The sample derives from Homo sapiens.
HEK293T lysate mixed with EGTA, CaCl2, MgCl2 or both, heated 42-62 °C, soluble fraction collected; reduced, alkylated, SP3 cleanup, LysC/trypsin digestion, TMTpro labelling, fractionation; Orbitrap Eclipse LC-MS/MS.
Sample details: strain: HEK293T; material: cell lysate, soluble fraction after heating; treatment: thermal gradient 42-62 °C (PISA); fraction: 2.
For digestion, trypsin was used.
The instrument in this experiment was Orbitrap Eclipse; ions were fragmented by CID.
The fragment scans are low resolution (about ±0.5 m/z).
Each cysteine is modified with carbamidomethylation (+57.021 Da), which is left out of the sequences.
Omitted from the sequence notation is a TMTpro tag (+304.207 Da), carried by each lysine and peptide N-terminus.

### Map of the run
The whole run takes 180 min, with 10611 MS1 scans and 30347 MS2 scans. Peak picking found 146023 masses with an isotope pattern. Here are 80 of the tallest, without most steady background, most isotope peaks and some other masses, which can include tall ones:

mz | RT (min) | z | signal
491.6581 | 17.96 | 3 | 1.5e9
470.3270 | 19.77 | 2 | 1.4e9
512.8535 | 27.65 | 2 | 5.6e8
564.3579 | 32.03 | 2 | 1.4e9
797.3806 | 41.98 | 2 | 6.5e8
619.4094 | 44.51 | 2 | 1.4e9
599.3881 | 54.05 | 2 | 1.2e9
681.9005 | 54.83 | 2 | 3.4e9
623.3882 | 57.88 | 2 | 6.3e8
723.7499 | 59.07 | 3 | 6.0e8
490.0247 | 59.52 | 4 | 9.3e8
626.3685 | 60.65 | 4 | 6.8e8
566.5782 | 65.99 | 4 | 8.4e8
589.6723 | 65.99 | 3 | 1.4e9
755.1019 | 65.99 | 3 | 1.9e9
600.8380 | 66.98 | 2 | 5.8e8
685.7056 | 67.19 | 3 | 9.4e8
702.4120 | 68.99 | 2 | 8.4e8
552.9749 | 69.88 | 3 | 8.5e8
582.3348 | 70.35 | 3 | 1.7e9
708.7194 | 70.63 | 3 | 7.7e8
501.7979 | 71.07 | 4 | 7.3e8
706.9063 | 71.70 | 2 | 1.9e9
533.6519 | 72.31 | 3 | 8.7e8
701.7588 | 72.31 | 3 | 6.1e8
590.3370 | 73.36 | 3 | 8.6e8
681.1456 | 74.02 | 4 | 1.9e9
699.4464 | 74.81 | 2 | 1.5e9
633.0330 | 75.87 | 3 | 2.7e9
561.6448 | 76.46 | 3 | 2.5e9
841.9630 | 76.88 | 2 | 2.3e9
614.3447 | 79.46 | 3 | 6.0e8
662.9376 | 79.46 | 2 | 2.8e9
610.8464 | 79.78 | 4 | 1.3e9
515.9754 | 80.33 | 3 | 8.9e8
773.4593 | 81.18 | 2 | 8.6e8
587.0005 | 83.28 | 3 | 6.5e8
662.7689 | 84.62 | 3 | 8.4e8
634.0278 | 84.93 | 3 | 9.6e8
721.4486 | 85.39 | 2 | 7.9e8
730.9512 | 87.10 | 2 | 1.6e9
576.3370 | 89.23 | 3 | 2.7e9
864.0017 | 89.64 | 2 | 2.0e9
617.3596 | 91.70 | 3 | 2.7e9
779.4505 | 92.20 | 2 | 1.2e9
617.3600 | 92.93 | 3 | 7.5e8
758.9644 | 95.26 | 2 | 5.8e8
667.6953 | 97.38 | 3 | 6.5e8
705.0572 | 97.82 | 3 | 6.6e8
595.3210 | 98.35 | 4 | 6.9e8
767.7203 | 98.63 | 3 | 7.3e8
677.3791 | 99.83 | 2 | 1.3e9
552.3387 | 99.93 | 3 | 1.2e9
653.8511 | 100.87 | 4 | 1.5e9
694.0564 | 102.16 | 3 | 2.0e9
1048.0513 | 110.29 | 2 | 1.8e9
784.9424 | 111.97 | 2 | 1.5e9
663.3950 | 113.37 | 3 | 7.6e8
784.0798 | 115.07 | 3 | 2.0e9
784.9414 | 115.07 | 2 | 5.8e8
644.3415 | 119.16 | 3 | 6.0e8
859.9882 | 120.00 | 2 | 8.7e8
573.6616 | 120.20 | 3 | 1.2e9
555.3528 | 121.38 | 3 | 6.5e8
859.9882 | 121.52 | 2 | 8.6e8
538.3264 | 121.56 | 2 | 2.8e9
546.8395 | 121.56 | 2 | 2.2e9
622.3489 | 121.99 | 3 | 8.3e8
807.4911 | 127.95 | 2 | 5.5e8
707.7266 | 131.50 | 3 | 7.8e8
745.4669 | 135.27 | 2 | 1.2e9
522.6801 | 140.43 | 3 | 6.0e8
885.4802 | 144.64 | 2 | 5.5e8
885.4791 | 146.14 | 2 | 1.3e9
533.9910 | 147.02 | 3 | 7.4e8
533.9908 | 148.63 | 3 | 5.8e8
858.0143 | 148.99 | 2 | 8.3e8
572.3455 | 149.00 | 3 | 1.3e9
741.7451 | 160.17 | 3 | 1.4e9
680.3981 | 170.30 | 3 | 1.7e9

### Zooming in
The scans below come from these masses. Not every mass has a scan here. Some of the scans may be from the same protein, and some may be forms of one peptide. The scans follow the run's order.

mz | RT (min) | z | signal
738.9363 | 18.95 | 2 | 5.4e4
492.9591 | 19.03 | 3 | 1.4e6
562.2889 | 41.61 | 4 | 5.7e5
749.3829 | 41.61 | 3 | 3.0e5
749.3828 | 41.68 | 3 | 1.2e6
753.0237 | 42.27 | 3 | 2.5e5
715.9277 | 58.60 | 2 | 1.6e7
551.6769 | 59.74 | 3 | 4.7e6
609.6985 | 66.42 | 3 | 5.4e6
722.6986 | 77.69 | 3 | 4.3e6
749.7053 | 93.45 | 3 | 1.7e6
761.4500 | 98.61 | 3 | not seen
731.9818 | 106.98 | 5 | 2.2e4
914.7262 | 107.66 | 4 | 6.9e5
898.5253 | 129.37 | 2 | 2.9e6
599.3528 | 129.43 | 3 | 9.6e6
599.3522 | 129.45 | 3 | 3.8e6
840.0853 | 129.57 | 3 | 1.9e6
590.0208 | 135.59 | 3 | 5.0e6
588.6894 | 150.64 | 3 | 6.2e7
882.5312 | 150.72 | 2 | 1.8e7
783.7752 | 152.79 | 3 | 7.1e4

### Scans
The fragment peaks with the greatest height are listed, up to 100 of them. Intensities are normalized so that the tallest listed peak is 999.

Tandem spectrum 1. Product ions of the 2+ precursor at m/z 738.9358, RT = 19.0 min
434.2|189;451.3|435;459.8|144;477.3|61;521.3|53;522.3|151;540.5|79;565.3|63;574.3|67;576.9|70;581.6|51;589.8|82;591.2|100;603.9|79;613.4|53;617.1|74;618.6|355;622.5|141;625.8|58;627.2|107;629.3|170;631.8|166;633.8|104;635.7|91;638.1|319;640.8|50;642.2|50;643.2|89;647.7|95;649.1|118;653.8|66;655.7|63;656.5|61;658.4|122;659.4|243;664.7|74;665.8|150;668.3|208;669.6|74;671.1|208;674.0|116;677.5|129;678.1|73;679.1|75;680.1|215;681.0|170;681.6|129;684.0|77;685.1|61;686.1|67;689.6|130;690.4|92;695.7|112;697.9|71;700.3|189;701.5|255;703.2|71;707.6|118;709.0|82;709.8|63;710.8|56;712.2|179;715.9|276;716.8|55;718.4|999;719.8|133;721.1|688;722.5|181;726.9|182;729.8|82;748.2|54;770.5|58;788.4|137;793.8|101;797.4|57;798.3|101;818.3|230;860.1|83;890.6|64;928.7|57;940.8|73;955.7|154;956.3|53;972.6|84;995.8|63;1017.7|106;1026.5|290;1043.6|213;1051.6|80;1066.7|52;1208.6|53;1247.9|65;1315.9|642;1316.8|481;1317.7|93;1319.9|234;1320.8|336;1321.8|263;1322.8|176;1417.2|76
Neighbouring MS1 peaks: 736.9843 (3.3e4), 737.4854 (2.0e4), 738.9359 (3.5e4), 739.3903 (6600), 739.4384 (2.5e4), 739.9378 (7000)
Hits: {"EAIAEHAK": "high"}
Annotated peaks: 451.3 y1, 522.3 y2, 659.4 y3, 788.4 y4, 972.6 y6, 1043.6 y7, 434.2 b1, 818.3 b5, 1026.5 b7, 770.5 y4-18, 477.3 a2, 729.8 parent-18(2+)

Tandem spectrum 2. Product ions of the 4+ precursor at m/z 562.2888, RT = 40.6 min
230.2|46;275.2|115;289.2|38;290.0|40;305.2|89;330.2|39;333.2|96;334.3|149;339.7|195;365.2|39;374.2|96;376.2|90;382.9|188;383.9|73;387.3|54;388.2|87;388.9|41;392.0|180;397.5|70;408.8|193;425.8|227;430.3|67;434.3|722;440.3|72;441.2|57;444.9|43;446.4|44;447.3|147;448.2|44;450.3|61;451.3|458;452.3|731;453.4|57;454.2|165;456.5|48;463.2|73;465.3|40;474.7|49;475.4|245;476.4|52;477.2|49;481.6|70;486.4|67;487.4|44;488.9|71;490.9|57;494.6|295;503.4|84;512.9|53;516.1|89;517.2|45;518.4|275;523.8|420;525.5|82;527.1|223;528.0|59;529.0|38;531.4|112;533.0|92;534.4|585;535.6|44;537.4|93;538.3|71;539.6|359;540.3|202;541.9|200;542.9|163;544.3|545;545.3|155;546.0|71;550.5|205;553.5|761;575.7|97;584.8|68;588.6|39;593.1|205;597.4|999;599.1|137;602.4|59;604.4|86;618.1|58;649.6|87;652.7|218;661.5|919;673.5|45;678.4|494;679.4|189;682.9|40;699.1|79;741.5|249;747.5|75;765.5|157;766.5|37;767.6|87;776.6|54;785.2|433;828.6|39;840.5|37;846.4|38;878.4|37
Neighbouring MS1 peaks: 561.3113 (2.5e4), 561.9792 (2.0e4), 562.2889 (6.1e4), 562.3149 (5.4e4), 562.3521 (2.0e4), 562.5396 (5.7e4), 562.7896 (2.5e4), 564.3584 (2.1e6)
Hits: {"FPESCQDEVRDQK": "high"}
Annotated peaks: 451.3 y1, 425.8 y4(2+), 475.4 y5(2+), 539.6 y6(2+), 597.4 y7(2+), 661.5 y8(2+), 741.5 y9(2+), 785.2 y10(2+), 523.8 y10(3+), 452.3 b1, 678.4 b3, 765.5 b4, 649.6 b8(2+), 453.4 b1 M+1, 679.4 b3 M+1, 766.5 b4 M+1

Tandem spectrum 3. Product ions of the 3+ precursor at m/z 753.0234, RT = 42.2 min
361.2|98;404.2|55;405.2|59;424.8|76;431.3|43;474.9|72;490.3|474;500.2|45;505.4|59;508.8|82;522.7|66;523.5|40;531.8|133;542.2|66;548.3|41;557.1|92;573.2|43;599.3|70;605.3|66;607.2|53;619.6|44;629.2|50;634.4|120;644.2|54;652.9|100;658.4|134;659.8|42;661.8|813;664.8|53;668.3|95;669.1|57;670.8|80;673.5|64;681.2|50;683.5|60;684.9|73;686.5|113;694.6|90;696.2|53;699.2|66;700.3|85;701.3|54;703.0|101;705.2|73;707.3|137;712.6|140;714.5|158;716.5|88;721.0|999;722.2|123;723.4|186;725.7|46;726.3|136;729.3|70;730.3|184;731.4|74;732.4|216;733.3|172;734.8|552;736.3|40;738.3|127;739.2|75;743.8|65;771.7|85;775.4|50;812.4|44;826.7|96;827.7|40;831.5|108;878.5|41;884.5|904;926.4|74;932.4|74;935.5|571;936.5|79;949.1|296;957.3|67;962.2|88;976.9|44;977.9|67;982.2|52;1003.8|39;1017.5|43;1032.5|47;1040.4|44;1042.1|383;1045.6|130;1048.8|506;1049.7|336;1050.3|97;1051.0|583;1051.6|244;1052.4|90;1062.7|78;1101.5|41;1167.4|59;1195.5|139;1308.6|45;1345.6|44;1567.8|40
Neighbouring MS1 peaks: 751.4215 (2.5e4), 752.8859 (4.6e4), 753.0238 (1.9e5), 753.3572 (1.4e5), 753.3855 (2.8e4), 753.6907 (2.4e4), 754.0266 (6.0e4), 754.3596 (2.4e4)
Hits: {"TVEDADMELTSRDEGER": "high"}
Annotated peaks: 361.2 y3, 490.3 y4, 605.3 y5, 531.8 y9(2+), 661.8 y11(2+), 812.4 y14(2+), 926.4 y16(2+), 505.4 b2, 634.4 b3, 935.5 b6, 1195.5 b8, 1308.6 b9, 826.7 b12(2+), 884.5 b13(2+), 949.1 b14(2+), 1042.1 b16(2+), 831.5 y7-17, 652.9 y11-18(2+), 936.5 b6 M+1

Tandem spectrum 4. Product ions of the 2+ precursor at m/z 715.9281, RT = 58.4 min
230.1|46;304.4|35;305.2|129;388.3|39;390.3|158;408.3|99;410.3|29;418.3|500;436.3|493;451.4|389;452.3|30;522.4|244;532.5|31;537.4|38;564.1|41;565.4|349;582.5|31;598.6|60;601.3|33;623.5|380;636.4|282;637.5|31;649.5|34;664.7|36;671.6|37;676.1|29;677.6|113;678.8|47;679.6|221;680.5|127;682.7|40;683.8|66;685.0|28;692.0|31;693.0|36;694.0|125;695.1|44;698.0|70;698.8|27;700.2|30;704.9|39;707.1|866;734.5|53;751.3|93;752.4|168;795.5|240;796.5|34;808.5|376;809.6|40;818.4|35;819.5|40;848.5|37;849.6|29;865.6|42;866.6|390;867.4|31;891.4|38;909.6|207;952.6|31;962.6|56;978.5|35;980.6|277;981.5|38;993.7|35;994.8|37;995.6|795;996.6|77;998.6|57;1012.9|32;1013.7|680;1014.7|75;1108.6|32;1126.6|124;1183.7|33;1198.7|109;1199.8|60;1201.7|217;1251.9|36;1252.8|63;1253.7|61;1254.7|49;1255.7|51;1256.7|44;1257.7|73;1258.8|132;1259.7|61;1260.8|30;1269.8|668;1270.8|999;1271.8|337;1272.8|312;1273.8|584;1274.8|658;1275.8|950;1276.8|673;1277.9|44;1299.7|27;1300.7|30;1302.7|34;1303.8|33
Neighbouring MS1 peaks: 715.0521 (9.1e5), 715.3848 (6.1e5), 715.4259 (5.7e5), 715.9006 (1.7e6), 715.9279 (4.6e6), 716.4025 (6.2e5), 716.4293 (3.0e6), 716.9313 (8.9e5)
Hits: {"LFNETAK": "high"}
Annotated peaks: 451.4 y1, 522.4 y2, 623.5 y3, 752.4 y4, 866.6 y5, 1013.7 y6, 418.3 b1, 565.4 b2, 679.6 b3, 808.5 b4, 909.6 b5, 980.6 b6, 734.5 y4-18, 848.5 y5-18, 962.6 b6-18, 390.3 a1, 537.4 a2, 707.1 parent-18(2+), 452.3 y1 M+1, 680.5 b3 M+1, 809.6 b4 M+1, 867.4 y5 M+1, 981.5 b6 M+1, 1014.7 y6 M+1

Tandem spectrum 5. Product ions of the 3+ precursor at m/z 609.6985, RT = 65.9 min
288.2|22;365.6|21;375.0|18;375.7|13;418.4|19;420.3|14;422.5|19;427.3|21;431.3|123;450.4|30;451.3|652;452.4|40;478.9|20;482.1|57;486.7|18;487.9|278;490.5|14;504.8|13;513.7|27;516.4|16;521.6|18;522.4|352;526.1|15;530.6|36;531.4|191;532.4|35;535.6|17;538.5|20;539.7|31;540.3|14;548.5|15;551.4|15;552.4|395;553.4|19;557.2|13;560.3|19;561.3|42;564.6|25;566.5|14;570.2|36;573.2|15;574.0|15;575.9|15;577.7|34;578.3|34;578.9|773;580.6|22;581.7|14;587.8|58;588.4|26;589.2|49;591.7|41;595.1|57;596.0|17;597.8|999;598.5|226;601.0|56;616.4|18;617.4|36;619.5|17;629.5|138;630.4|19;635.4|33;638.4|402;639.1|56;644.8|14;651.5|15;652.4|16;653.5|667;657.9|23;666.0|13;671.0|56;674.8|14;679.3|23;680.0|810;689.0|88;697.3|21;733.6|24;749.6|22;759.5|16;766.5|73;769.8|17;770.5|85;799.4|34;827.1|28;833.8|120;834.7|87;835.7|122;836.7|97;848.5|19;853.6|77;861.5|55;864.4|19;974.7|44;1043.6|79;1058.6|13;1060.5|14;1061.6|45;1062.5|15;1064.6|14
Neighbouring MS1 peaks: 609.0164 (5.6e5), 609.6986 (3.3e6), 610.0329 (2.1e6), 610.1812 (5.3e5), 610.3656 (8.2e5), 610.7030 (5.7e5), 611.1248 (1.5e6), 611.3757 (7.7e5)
Hits: {"NISNQLSITTK": "high"}
Annotated peaks: 451.3 y1, 552.4 y2, 653.5 y3, 766.5 y4, 853.6 y5, 427.3 y5(2+), 861.5 b5, 431.3 b5(2+), 974.7 b6, 487.9 b6(2+), 1061.6 b7, 531.4 b7(2+), 638.4 b9(2+), 689.0 b10(2+), 635.4 y3-18, 1043.6 b7-18, 522.4 b7-18(2+), 578.9 b8-18(2+), 629.5 b9-18(2+), 680.0 b10-18(2+), 452.4 y1 M+1, 553.4 y2 M+1, 1062.5 b7 M+1

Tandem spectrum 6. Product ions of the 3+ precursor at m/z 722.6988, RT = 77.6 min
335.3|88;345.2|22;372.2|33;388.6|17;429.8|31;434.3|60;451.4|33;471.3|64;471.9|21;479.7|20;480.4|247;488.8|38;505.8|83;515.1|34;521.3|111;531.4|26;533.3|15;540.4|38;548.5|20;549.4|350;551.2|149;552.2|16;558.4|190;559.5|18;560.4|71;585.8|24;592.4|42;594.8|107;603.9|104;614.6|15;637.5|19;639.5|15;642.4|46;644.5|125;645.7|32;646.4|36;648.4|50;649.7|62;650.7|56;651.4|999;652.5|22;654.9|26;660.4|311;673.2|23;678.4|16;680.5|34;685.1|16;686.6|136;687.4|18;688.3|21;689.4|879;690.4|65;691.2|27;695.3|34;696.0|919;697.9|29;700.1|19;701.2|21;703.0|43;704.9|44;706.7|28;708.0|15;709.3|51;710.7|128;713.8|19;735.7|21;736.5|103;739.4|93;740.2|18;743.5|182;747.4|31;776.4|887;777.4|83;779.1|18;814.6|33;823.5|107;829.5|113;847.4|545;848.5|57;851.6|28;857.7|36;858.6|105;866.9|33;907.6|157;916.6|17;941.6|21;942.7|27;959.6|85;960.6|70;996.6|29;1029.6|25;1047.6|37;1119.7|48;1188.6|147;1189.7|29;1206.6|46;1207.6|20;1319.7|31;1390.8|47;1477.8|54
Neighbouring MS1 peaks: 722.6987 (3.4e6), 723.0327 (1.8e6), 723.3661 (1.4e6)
Hits: {"PEIVDTCSLASPASVCR": "high"}
Annotated peaks: 335.3 y2, 434.3 y3, 521.3 y4, 592.4 y5, 689.4 y6, 345.2 y6(2+), 776.4 y7, 847.4 y8, 1047.6 y10, 654.9 y12(2+), 531.4 b2, 644.5 b3, 743.5 b4, 858.6 b5, 959.6 b6, 1119.7 b7, 1206.6 b8, 603.9 b8(2+), 1319.7 b9, 660.4 b9(2+), 1390.8 b10, 696.0 b10(2+), 1477.8 b11, 739.4 b11(2+), 823.5 b13(2+), 996.6 b16(2+), 829.5 y8-18, 1029.6 y10-18, 941.6 b6-18, 1188.6 b8-18, 594.8 b8-18(2+), 651.4 b9-18(2+), 907.6 b15-18(2+), 690.4 y6 M+1, 777.4 y7 M+1, 848.5 y8 M+1, 1189.7 b8-18 M+1

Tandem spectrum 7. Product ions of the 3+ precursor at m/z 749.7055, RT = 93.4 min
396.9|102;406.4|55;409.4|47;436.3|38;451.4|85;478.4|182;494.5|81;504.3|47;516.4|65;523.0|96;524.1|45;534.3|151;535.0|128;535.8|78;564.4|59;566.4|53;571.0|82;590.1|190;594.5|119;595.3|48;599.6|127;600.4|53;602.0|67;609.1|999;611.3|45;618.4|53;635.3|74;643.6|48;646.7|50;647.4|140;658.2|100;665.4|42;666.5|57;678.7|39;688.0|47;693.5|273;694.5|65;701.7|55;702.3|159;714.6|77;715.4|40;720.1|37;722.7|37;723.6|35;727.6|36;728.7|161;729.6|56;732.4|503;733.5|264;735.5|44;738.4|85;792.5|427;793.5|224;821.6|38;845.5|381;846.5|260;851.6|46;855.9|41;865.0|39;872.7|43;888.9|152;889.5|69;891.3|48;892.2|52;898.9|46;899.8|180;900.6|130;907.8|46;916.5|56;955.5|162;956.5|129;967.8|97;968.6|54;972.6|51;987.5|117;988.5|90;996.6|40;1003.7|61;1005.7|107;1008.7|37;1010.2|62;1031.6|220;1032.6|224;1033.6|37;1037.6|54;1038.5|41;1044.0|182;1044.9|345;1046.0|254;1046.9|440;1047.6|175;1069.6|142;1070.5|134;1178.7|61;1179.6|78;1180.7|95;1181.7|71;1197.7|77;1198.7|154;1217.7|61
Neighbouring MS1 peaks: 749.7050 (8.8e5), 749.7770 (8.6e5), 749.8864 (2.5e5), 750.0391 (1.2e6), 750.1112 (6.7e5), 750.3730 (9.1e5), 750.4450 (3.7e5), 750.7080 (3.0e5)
Hits: {"MQEVYNFN(+0.98)AINNSEIR": "fairly high", "MQEVYN(+0.98)FNAINNSEIR": "very low"}
Annotated peaks (first sequence): 504.3 y4, 618.4 y5, 732.4 y6, 845.5 y7, 916.5 y8, 1031.6 y9, 516.4 y9(2+), 1178.7 y10, 590.1 y10(2+), 728.7 y12(2+), 436.3 b1, 564.4 b2, 693.5 b3, 792.5 b4, 955.5 b5, 1069.6 b6, 609.1 b7(2+), 1198.7 b7-18, 665.4 a3, 694.5 b3 M+1, 733.5 y6 M+1, 793.5 b4 M+1, 846.5 y7 M+1

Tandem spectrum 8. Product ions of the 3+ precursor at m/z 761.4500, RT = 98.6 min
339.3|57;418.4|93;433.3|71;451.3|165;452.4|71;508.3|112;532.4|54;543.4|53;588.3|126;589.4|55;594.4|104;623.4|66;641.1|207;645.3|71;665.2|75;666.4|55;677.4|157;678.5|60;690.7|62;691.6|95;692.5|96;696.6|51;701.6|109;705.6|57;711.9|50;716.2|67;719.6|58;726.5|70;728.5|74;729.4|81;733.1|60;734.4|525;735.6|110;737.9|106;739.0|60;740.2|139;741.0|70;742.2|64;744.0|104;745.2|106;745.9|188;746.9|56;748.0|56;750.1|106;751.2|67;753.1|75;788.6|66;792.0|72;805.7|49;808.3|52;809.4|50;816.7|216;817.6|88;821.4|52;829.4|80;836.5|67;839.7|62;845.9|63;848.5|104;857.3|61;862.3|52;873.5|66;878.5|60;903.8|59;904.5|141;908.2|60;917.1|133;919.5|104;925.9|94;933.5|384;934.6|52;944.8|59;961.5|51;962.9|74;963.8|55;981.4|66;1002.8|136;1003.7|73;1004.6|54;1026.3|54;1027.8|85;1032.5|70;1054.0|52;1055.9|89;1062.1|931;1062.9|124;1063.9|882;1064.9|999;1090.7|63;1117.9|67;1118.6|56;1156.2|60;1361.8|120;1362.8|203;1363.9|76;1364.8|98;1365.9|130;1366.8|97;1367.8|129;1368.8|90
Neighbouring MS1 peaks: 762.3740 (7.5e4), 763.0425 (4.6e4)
Hits: {"IGIIDGEYVVNPTRK": "high"}
Annotated peaks: 451.3 y1, 805.7 y4, 919.5 y5, 1117.9 y7, 641.1 y8(2+), 705.6 y9(2+), 734.4 y10(2+), 904.5 y13(2+), 933.5 y14(2+), 418.4 b1, 701.6 b4, 816.7 b5, 873.5 b6, 1002.8 b7, 691.6 y3-17, 817.6 b5 M+1, 1003.7 b7 M+1

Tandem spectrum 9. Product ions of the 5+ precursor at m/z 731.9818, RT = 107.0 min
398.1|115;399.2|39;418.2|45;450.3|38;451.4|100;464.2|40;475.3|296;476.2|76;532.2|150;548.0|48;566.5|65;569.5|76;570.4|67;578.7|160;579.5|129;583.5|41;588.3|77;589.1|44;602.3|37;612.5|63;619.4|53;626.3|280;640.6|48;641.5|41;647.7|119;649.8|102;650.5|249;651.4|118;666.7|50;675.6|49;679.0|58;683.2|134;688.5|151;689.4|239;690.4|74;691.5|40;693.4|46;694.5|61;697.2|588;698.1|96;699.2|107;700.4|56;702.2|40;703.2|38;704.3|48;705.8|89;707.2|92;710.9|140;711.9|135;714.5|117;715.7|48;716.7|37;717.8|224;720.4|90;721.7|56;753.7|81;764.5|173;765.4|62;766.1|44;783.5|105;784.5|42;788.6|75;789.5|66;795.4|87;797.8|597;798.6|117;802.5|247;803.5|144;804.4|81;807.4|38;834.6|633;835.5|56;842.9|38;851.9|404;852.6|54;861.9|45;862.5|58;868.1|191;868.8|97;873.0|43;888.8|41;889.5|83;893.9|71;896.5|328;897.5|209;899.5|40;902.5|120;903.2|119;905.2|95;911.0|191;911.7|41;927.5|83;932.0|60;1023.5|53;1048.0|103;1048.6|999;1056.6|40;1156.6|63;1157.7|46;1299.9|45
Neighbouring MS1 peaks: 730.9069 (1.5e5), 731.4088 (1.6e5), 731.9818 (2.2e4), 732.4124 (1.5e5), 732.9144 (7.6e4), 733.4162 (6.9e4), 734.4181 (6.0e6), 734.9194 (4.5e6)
Hits: {"DTGEGYQTPNIILDIQPGGNHVIEDSHK": "high"}
Annotated peaks: 451.4 y1, 588.3 y2, 834.6 y20(3+), 868.1 y21(3+), 707.2 b4, 764.5 b5, 927.5 b6, 1156.6 b8, 689.4 b4-18, 797.8 y12(2+) or b12(2+), 902.5 y5-17 or b14-18(2+), 690.4 b4-18 M+1, 765.4 b5 M+1, 1157.7 b8 M+1

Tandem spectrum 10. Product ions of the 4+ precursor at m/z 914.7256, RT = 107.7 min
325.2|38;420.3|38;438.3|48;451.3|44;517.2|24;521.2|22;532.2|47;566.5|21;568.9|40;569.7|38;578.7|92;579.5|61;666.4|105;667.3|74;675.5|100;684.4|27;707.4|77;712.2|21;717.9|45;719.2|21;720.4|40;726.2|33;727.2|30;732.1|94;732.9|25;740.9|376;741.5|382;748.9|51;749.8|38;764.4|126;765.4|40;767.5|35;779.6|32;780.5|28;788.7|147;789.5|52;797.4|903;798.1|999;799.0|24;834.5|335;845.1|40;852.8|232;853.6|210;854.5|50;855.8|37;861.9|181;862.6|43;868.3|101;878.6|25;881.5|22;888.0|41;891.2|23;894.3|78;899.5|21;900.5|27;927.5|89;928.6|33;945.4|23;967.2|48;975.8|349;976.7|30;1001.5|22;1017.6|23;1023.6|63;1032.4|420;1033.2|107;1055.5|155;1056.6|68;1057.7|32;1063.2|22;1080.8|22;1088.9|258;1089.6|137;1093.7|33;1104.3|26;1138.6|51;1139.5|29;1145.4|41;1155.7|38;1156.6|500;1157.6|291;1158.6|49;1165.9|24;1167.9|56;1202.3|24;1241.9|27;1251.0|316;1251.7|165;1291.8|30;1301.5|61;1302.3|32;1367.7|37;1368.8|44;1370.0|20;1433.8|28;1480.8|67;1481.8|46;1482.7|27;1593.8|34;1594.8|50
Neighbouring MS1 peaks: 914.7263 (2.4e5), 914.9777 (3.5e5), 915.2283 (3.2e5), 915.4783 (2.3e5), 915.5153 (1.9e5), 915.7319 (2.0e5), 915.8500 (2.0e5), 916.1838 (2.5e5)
The same neutral mass as scan 9, in a different charge state. The peaks in common include that scan's b4, b5, b6, b8, y1, y20(3+) and y21(3+).
Hits: {"DTGEGYQTPNIILDIQPGGNHVIEDSHK": "high"}
Annotated peaks: 451.3 y1, 675.5 y3, 975.8 y15(2+), 1088.9 y17(2+), 1202.3 y19(2+), 1251.0 y20(2+), 834.5 y20(3+), 868.3 y21(3+), 420.3 b1, 521.2 b2, 707.4 b4, 764.4 b5, 927.5 b6, 1055.5 b7, 1156.6 b8, 1367.7 b10, 1480.8 b11, 740.9 b11(2+), 1433.8 b24(2+), 1251.7 y8-17, 797.4 y12(2+) or b12(2+), 861.9 y21-18(3+) or y13(2+), 1032.4 y16(2+) or b16(2+), 765.4 b5 M+1, 928.6 b6 M+1, 1056.6 b7 M+1, 1157.6 b8 M+1, 1481.8 b11 M+1

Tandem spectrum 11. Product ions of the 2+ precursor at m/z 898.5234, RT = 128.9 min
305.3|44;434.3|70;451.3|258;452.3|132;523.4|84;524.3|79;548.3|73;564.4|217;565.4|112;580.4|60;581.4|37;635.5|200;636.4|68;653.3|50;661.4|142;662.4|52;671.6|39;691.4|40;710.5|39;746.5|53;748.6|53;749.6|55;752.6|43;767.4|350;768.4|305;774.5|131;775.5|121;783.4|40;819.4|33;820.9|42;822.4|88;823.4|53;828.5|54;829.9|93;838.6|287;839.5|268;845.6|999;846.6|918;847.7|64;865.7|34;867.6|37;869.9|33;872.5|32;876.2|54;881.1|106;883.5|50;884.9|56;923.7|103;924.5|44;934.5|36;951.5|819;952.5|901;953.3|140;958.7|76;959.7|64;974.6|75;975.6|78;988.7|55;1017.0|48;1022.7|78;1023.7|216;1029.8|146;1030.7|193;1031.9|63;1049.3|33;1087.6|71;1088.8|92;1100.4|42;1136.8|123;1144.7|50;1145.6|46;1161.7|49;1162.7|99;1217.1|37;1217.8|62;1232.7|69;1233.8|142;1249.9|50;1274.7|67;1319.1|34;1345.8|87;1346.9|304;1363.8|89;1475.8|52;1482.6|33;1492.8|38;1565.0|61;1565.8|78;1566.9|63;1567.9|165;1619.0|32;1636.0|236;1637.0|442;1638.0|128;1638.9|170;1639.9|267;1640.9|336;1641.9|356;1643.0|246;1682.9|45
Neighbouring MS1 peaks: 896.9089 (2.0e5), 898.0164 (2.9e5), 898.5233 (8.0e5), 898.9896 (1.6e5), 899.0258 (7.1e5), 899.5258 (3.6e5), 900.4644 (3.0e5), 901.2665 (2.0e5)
Hits: {"W(+31.99)EDAIPLALK": "fairly high"}
Annotated peaks: 451.3 y1, 564.4 y2, 635.5 y3, 748.6 y4, 845.6 y5, 958.7 y6, 1029.8 y7, 1144.7 y8, 523.4 b1, 767.4 b3, 838.6 b4, 951.5 b5, 1161.7 b7, 1232.7 b8, 1345.8 b9, 434.3 y1-17, 828.5 y5-17, 636.4 y3 M+1

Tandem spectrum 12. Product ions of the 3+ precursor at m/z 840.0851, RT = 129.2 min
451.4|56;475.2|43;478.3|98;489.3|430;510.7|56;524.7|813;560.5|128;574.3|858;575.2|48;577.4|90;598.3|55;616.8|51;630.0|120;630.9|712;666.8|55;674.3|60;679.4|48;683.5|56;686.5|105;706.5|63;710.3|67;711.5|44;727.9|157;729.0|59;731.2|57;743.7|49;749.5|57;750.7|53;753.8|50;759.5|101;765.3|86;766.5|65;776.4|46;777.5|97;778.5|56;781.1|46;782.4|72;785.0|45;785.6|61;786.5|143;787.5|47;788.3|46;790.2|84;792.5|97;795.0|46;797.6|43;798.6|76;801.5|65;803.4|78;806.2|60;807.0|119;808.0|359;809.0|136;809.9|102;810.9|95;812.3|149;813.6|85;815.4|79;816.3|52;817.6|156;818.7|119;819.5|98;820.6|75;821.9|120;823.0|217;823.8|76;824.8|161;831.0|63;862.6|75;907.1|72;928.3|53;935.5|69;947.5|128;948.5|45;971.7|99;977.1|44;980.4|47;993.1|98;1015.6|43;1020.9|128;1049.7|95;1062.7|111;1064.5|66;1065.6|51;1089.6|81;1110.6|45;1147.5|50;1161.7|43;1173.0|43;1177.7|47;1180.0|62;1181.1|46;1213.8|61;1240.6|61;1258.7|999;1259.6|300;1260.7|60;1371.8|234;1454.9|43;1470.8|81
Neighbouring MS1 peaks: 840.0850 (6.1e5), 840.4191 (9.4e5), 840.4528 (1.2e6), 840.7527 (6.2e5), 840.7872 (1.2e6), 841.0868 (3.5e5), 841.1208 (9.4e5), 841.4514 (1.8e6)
Hits: {"DCMEHAVLPVDGATLAEVMR": "high"}
Annotated peaks: 947.5 y9, 1062.7 y10, 1161.7 y11, 1258.7 y12, 630.0 y12(2+), 1371.8 y13, 686.5 y13(2+), 1470.8 y14, 560.5 y16(3+), 489.3 b5(2+), 524.7 b6(2+), 1147.5 b7, 574.3 b7(2+), 630.9 b8(2+), 786.5 b11(2+), 993.1 b16(2+), 801.5 y7-18, 777.5 b11-18(2+), 683.5 a3, 948.5 y9 M+1, 1259.6 y12 M+1

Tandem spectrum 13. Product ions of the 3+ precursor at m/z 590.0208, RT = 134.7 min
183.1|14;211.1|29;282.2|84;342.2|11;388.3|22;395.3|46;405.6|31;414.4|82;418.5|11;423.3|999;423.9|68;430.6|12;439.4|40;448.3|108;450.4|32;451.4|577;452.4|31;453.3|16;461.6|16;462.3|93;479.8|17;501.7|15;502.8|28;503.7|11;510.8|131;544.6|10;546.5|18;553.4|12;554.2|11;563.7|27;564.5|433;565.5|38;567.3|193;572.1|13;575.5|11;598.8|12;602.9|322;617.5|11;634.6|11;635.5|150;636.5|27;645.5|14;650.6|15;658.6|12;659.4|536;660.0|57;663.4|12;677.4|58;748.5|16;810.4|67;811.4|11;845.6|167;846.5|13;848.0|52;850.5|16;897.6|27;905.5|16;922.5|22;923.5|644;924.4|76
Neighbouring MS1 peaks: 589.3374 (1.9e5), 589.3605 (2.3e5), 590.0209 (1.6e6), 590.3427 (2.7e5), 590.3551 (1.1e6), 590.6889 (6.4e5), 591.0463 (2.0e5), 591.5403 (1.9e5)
Against scan 11, the neutral mass is about 27.99 Da lighter. Recurring here: that scan's y1, y2, y3 and y5. Moved by the same mass: scan 11's b4 to 810.4, b5 to 923.5.
Hits: {"W(+3.99)EDAIPLALK": "fairly high"}
Annotated peaks: 451.4 y1, 564.5 y2, 635.5 y3, 845.6 y5, 423.3 y5(2+), 810.4 b4, 923.5 b5, 462.3 b5(2+), 510.8 b6(2+), 567.3 b7(2+), 602.9 b8(2+), 659.4 b9(2+), 414.4 y5-18(2+), 452.4 y1 M+1, 565.5 y2 M+1, 636.5 y3 M+1, 811.4 b4 M+1, 846.5 y5 M+1, 924.4 b5 M+1

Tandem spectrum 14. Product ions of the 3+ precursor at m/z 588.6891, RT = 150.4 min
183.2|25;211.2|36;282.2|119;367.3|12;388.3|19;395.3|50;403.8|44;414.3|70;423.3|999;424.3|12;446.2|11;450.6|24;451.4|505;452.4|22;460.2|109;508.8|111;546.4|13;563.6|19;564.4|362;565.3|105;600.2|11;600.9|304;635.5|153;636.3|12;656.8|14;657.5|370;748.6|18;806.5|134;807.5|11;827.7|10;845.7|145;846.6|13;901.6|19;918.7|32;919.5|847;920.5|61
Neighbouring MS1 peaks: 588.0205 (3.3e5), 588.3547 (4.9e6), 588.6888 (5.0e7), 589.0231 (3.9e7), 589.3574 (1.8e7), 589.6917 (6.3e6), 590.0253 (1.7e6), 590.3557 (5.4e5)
Compared with scan 13, the neutral mass is about 4.00 Da lighter. Shared peaks include scan 13's y1, y2, y3, y5 and y5(2+). Shifted by that mass, divided by the ion's charge: scan 13's b4 to 806.5, b5 to 919.5, b5(2+) to 460.2, b6(2+) to 508.8, b8(2+) to 600.9.
Hits: {"WEDAIPLALK": "high"}
Annotated peaks: 451.4 y1, 564.4 y2, 635.5 y3, 845.7 y5, 423.3 y5(2+), 806.5 b4, 403.8 b4(2+), 919.5 b5, 460.2 b5(2+), 508.8 b6(2+), 600.9 b8(2+), 657.5 b9(2+), 414.3 y5-18(2+), 452.4 y1 M+1, 565.3 y2 M+1, 636.3 y3 M+1, 807.5 b4 M+1, 846.6 y5 M+1, 920.5 b5 M+1

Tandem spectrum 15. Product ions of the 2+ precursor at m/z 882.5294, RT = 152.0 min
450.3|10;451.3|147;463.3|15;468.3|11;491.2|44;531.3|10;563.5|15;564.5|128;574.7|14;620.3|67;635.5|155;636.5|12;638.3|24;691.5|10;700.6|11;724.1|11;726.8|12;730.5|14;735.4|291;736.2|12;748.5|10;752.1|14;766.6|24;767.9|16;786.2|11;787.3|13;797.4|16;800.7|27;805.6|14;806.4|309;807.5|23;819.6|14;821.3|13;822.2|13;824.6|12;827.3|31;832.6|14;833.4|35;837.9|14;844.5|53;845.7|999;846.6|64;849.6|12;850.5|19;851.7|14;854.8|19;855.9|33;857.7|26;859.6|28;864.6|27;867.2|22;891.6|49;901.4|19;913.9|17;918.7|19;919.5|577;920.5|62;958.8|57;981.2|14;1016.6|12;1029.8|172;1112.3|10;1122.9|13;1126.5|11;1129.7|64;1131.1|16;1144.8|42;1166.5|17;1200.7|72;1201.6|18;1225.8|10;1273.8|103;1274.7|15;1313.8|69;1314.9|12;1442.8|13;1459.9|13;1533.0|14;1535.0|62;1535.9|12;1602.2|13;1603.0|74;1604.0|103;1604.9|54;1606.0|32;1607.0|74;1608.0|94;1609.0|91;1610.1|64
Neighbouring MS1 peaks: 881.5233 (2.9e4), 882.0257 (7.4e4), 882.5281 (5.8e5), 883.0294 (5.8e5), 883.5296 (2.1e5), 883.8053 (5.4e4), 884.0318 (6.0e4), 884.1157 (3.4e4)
The same neutral mass as scan 14, at another charge, but 2 min later. The peaks in common include scan 14's b4, b5, y1, y2, y3 and y5.
Hits: {"WEDAIPLALK": "high"}
Annotated peaks: 451.3 y1, 564.5 y2, 635.5 y3, 845.7 y5, 958.8 y6, 1029.8 y7, 1144.8 y8, 1273.8 y9, 491.2 b1, 620.3 b2, 735.4 b3, 806.4 b4, 919.5 b5, 1129.7 b7, 1200.7 b8, 1313.8 b9, 891.6 a5, 636.5 y3 M+1, 736.2 b3 M+1, 807.5 b4 M+1, 846.6 y5 M+1, 920.5 b5 M+1, 1201.6 b8 M+1, 1274.7 y9 M+1, 1314.9 b9 M+1

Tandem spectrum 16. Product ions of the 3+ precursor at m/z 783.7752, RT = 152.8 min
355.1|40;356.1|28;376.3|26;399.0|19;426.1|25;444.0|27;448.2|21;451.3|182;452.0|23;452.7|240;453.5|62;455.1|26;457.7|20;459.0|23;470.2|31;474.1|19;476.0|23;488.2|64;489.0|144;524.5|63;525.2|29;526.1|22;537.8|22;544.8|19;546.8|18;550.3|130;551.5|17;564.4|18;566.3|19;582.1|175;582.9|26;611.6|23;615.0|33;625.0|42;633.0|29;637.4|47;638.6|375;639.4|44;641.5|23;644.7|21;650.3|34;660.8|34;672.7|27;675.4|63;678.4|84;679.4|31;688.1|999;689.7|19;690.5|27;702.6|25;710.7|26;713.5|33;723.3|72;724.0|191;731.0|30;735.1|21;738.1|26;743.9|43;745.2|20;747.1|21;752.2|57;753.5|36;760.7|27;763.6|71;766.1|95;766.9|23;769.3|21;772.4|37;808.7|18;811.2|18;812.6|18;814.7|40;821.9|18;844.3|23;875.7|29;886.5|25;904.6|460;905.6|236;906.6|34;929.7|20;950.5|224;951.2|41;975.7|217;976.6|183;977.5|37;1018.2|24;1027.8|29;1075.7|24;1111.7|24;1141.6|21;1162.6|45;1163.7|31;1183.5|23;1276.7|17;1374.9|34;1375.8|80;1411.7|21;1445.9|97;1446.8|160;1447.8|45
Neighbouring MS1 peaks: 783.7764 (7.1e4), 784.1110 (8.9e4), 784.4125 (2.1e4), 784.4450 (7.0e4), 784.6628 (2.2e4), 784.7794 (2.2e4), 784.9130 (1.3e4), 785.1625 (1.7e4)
Hits: {"WTPVGMADLVAPEQVK": "high"}
Annotated peaks: 451.3 y1, 550.3 y2, 678.4 y3, 904.6 y5, 452.7 y5(2+), 975.7 y6, 1162.6 b8, 582.1 b8(2+), 638.6 b9(2+), 1374.9 b10, 688.1 b10(2+), 1445.9 b11, 950.5 b15(2+), 551.5 y2 M+1, 679.4 y3 M+1, 905.6 y5 M+1, 1163.7 b8 M+1

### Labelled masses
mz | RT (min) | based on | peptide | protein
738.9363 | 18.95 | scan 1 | EAIAEHAK | PREPL
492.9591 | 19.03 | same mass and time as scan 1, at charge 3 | EAIAEHAK | PREPL
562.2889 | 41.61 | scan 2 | FPESCQDEVRDQK | CLUH
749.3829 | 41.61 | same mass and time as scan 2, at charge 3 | FPESCQDEVRDQK | CLUH
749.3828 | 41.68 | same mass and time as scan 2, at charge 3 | FPESCQDEVRDQK | CLUH
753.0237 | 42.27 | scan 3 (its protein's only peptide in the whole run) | TVEDADMELTSRDEGER | ANAPC5 (rests on one peptide)
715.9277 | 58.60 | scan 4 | LFNETAK | KNSTRN
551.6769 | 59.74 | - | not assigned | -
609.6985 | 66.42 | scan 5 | NISNQLSITTK | SCRN3
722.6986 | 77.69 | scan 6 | PEIVDTCSLASPASVCR | LTA4H
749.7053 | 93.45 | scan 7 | MQEVYNFN(+0.98)AINNSEIR (site uncertain) | LTA4H
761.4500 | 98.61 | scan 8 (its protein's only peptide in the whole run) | IGIIDGEYVVNPTRK | PNPT1 (rests on one peptide)
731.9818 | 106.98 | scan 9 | DTGEGYQTPNIILDIQPGGNHVIEDSHK | PREPL
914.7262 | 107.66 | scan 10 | DTGEGYQTPNIILDIQPGGNHVIEDSHK | PREPL
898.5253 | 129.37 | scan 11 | W(+31.99)EDAIPLALK | LTA4H
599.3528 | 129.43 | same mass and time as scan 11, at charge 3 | W(+31.99)EDAIPLALK | LTA4H
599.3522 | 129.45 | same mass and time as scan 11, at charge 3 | W(+31.99)EDAIPLALK | LTA4H
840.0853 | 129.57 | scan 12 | DCMEHAVLPVDGATLAEVMR | CLUH
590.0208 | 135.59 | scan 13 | W(+3.99)EDAIPLALK | LTA4H
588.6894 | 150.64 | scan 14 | WEDAIPLALK | LTA4H
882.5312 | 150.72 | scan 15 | WEDAIPLALK | LTA4H
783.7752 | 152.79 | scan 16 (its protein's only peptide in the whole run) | WTPVGMADLVAPEQVK | GAK (rests on one peptide)

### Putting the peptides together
- Scans 1, 9 and 10: 2 peptides of Prolyl endopeptidase-like (PREPL, Q4J6C6). These scans cover residues 662-697 of its 727 residues.
- Scans 2 and 12: 2 peptides of Clustered mitochondria protein homolog (CLUH, O75153). These scans cover residues 728-740 and 761-780 of its 1309 residues.
- Scans 6, 7, 11, 13, 14 and 15: 3 peptides of Leukotriene A-4 hydrolase (LTA4H, P09960). These scans cover residues 2-18, 521-536 and 548-557 of its 611 residues.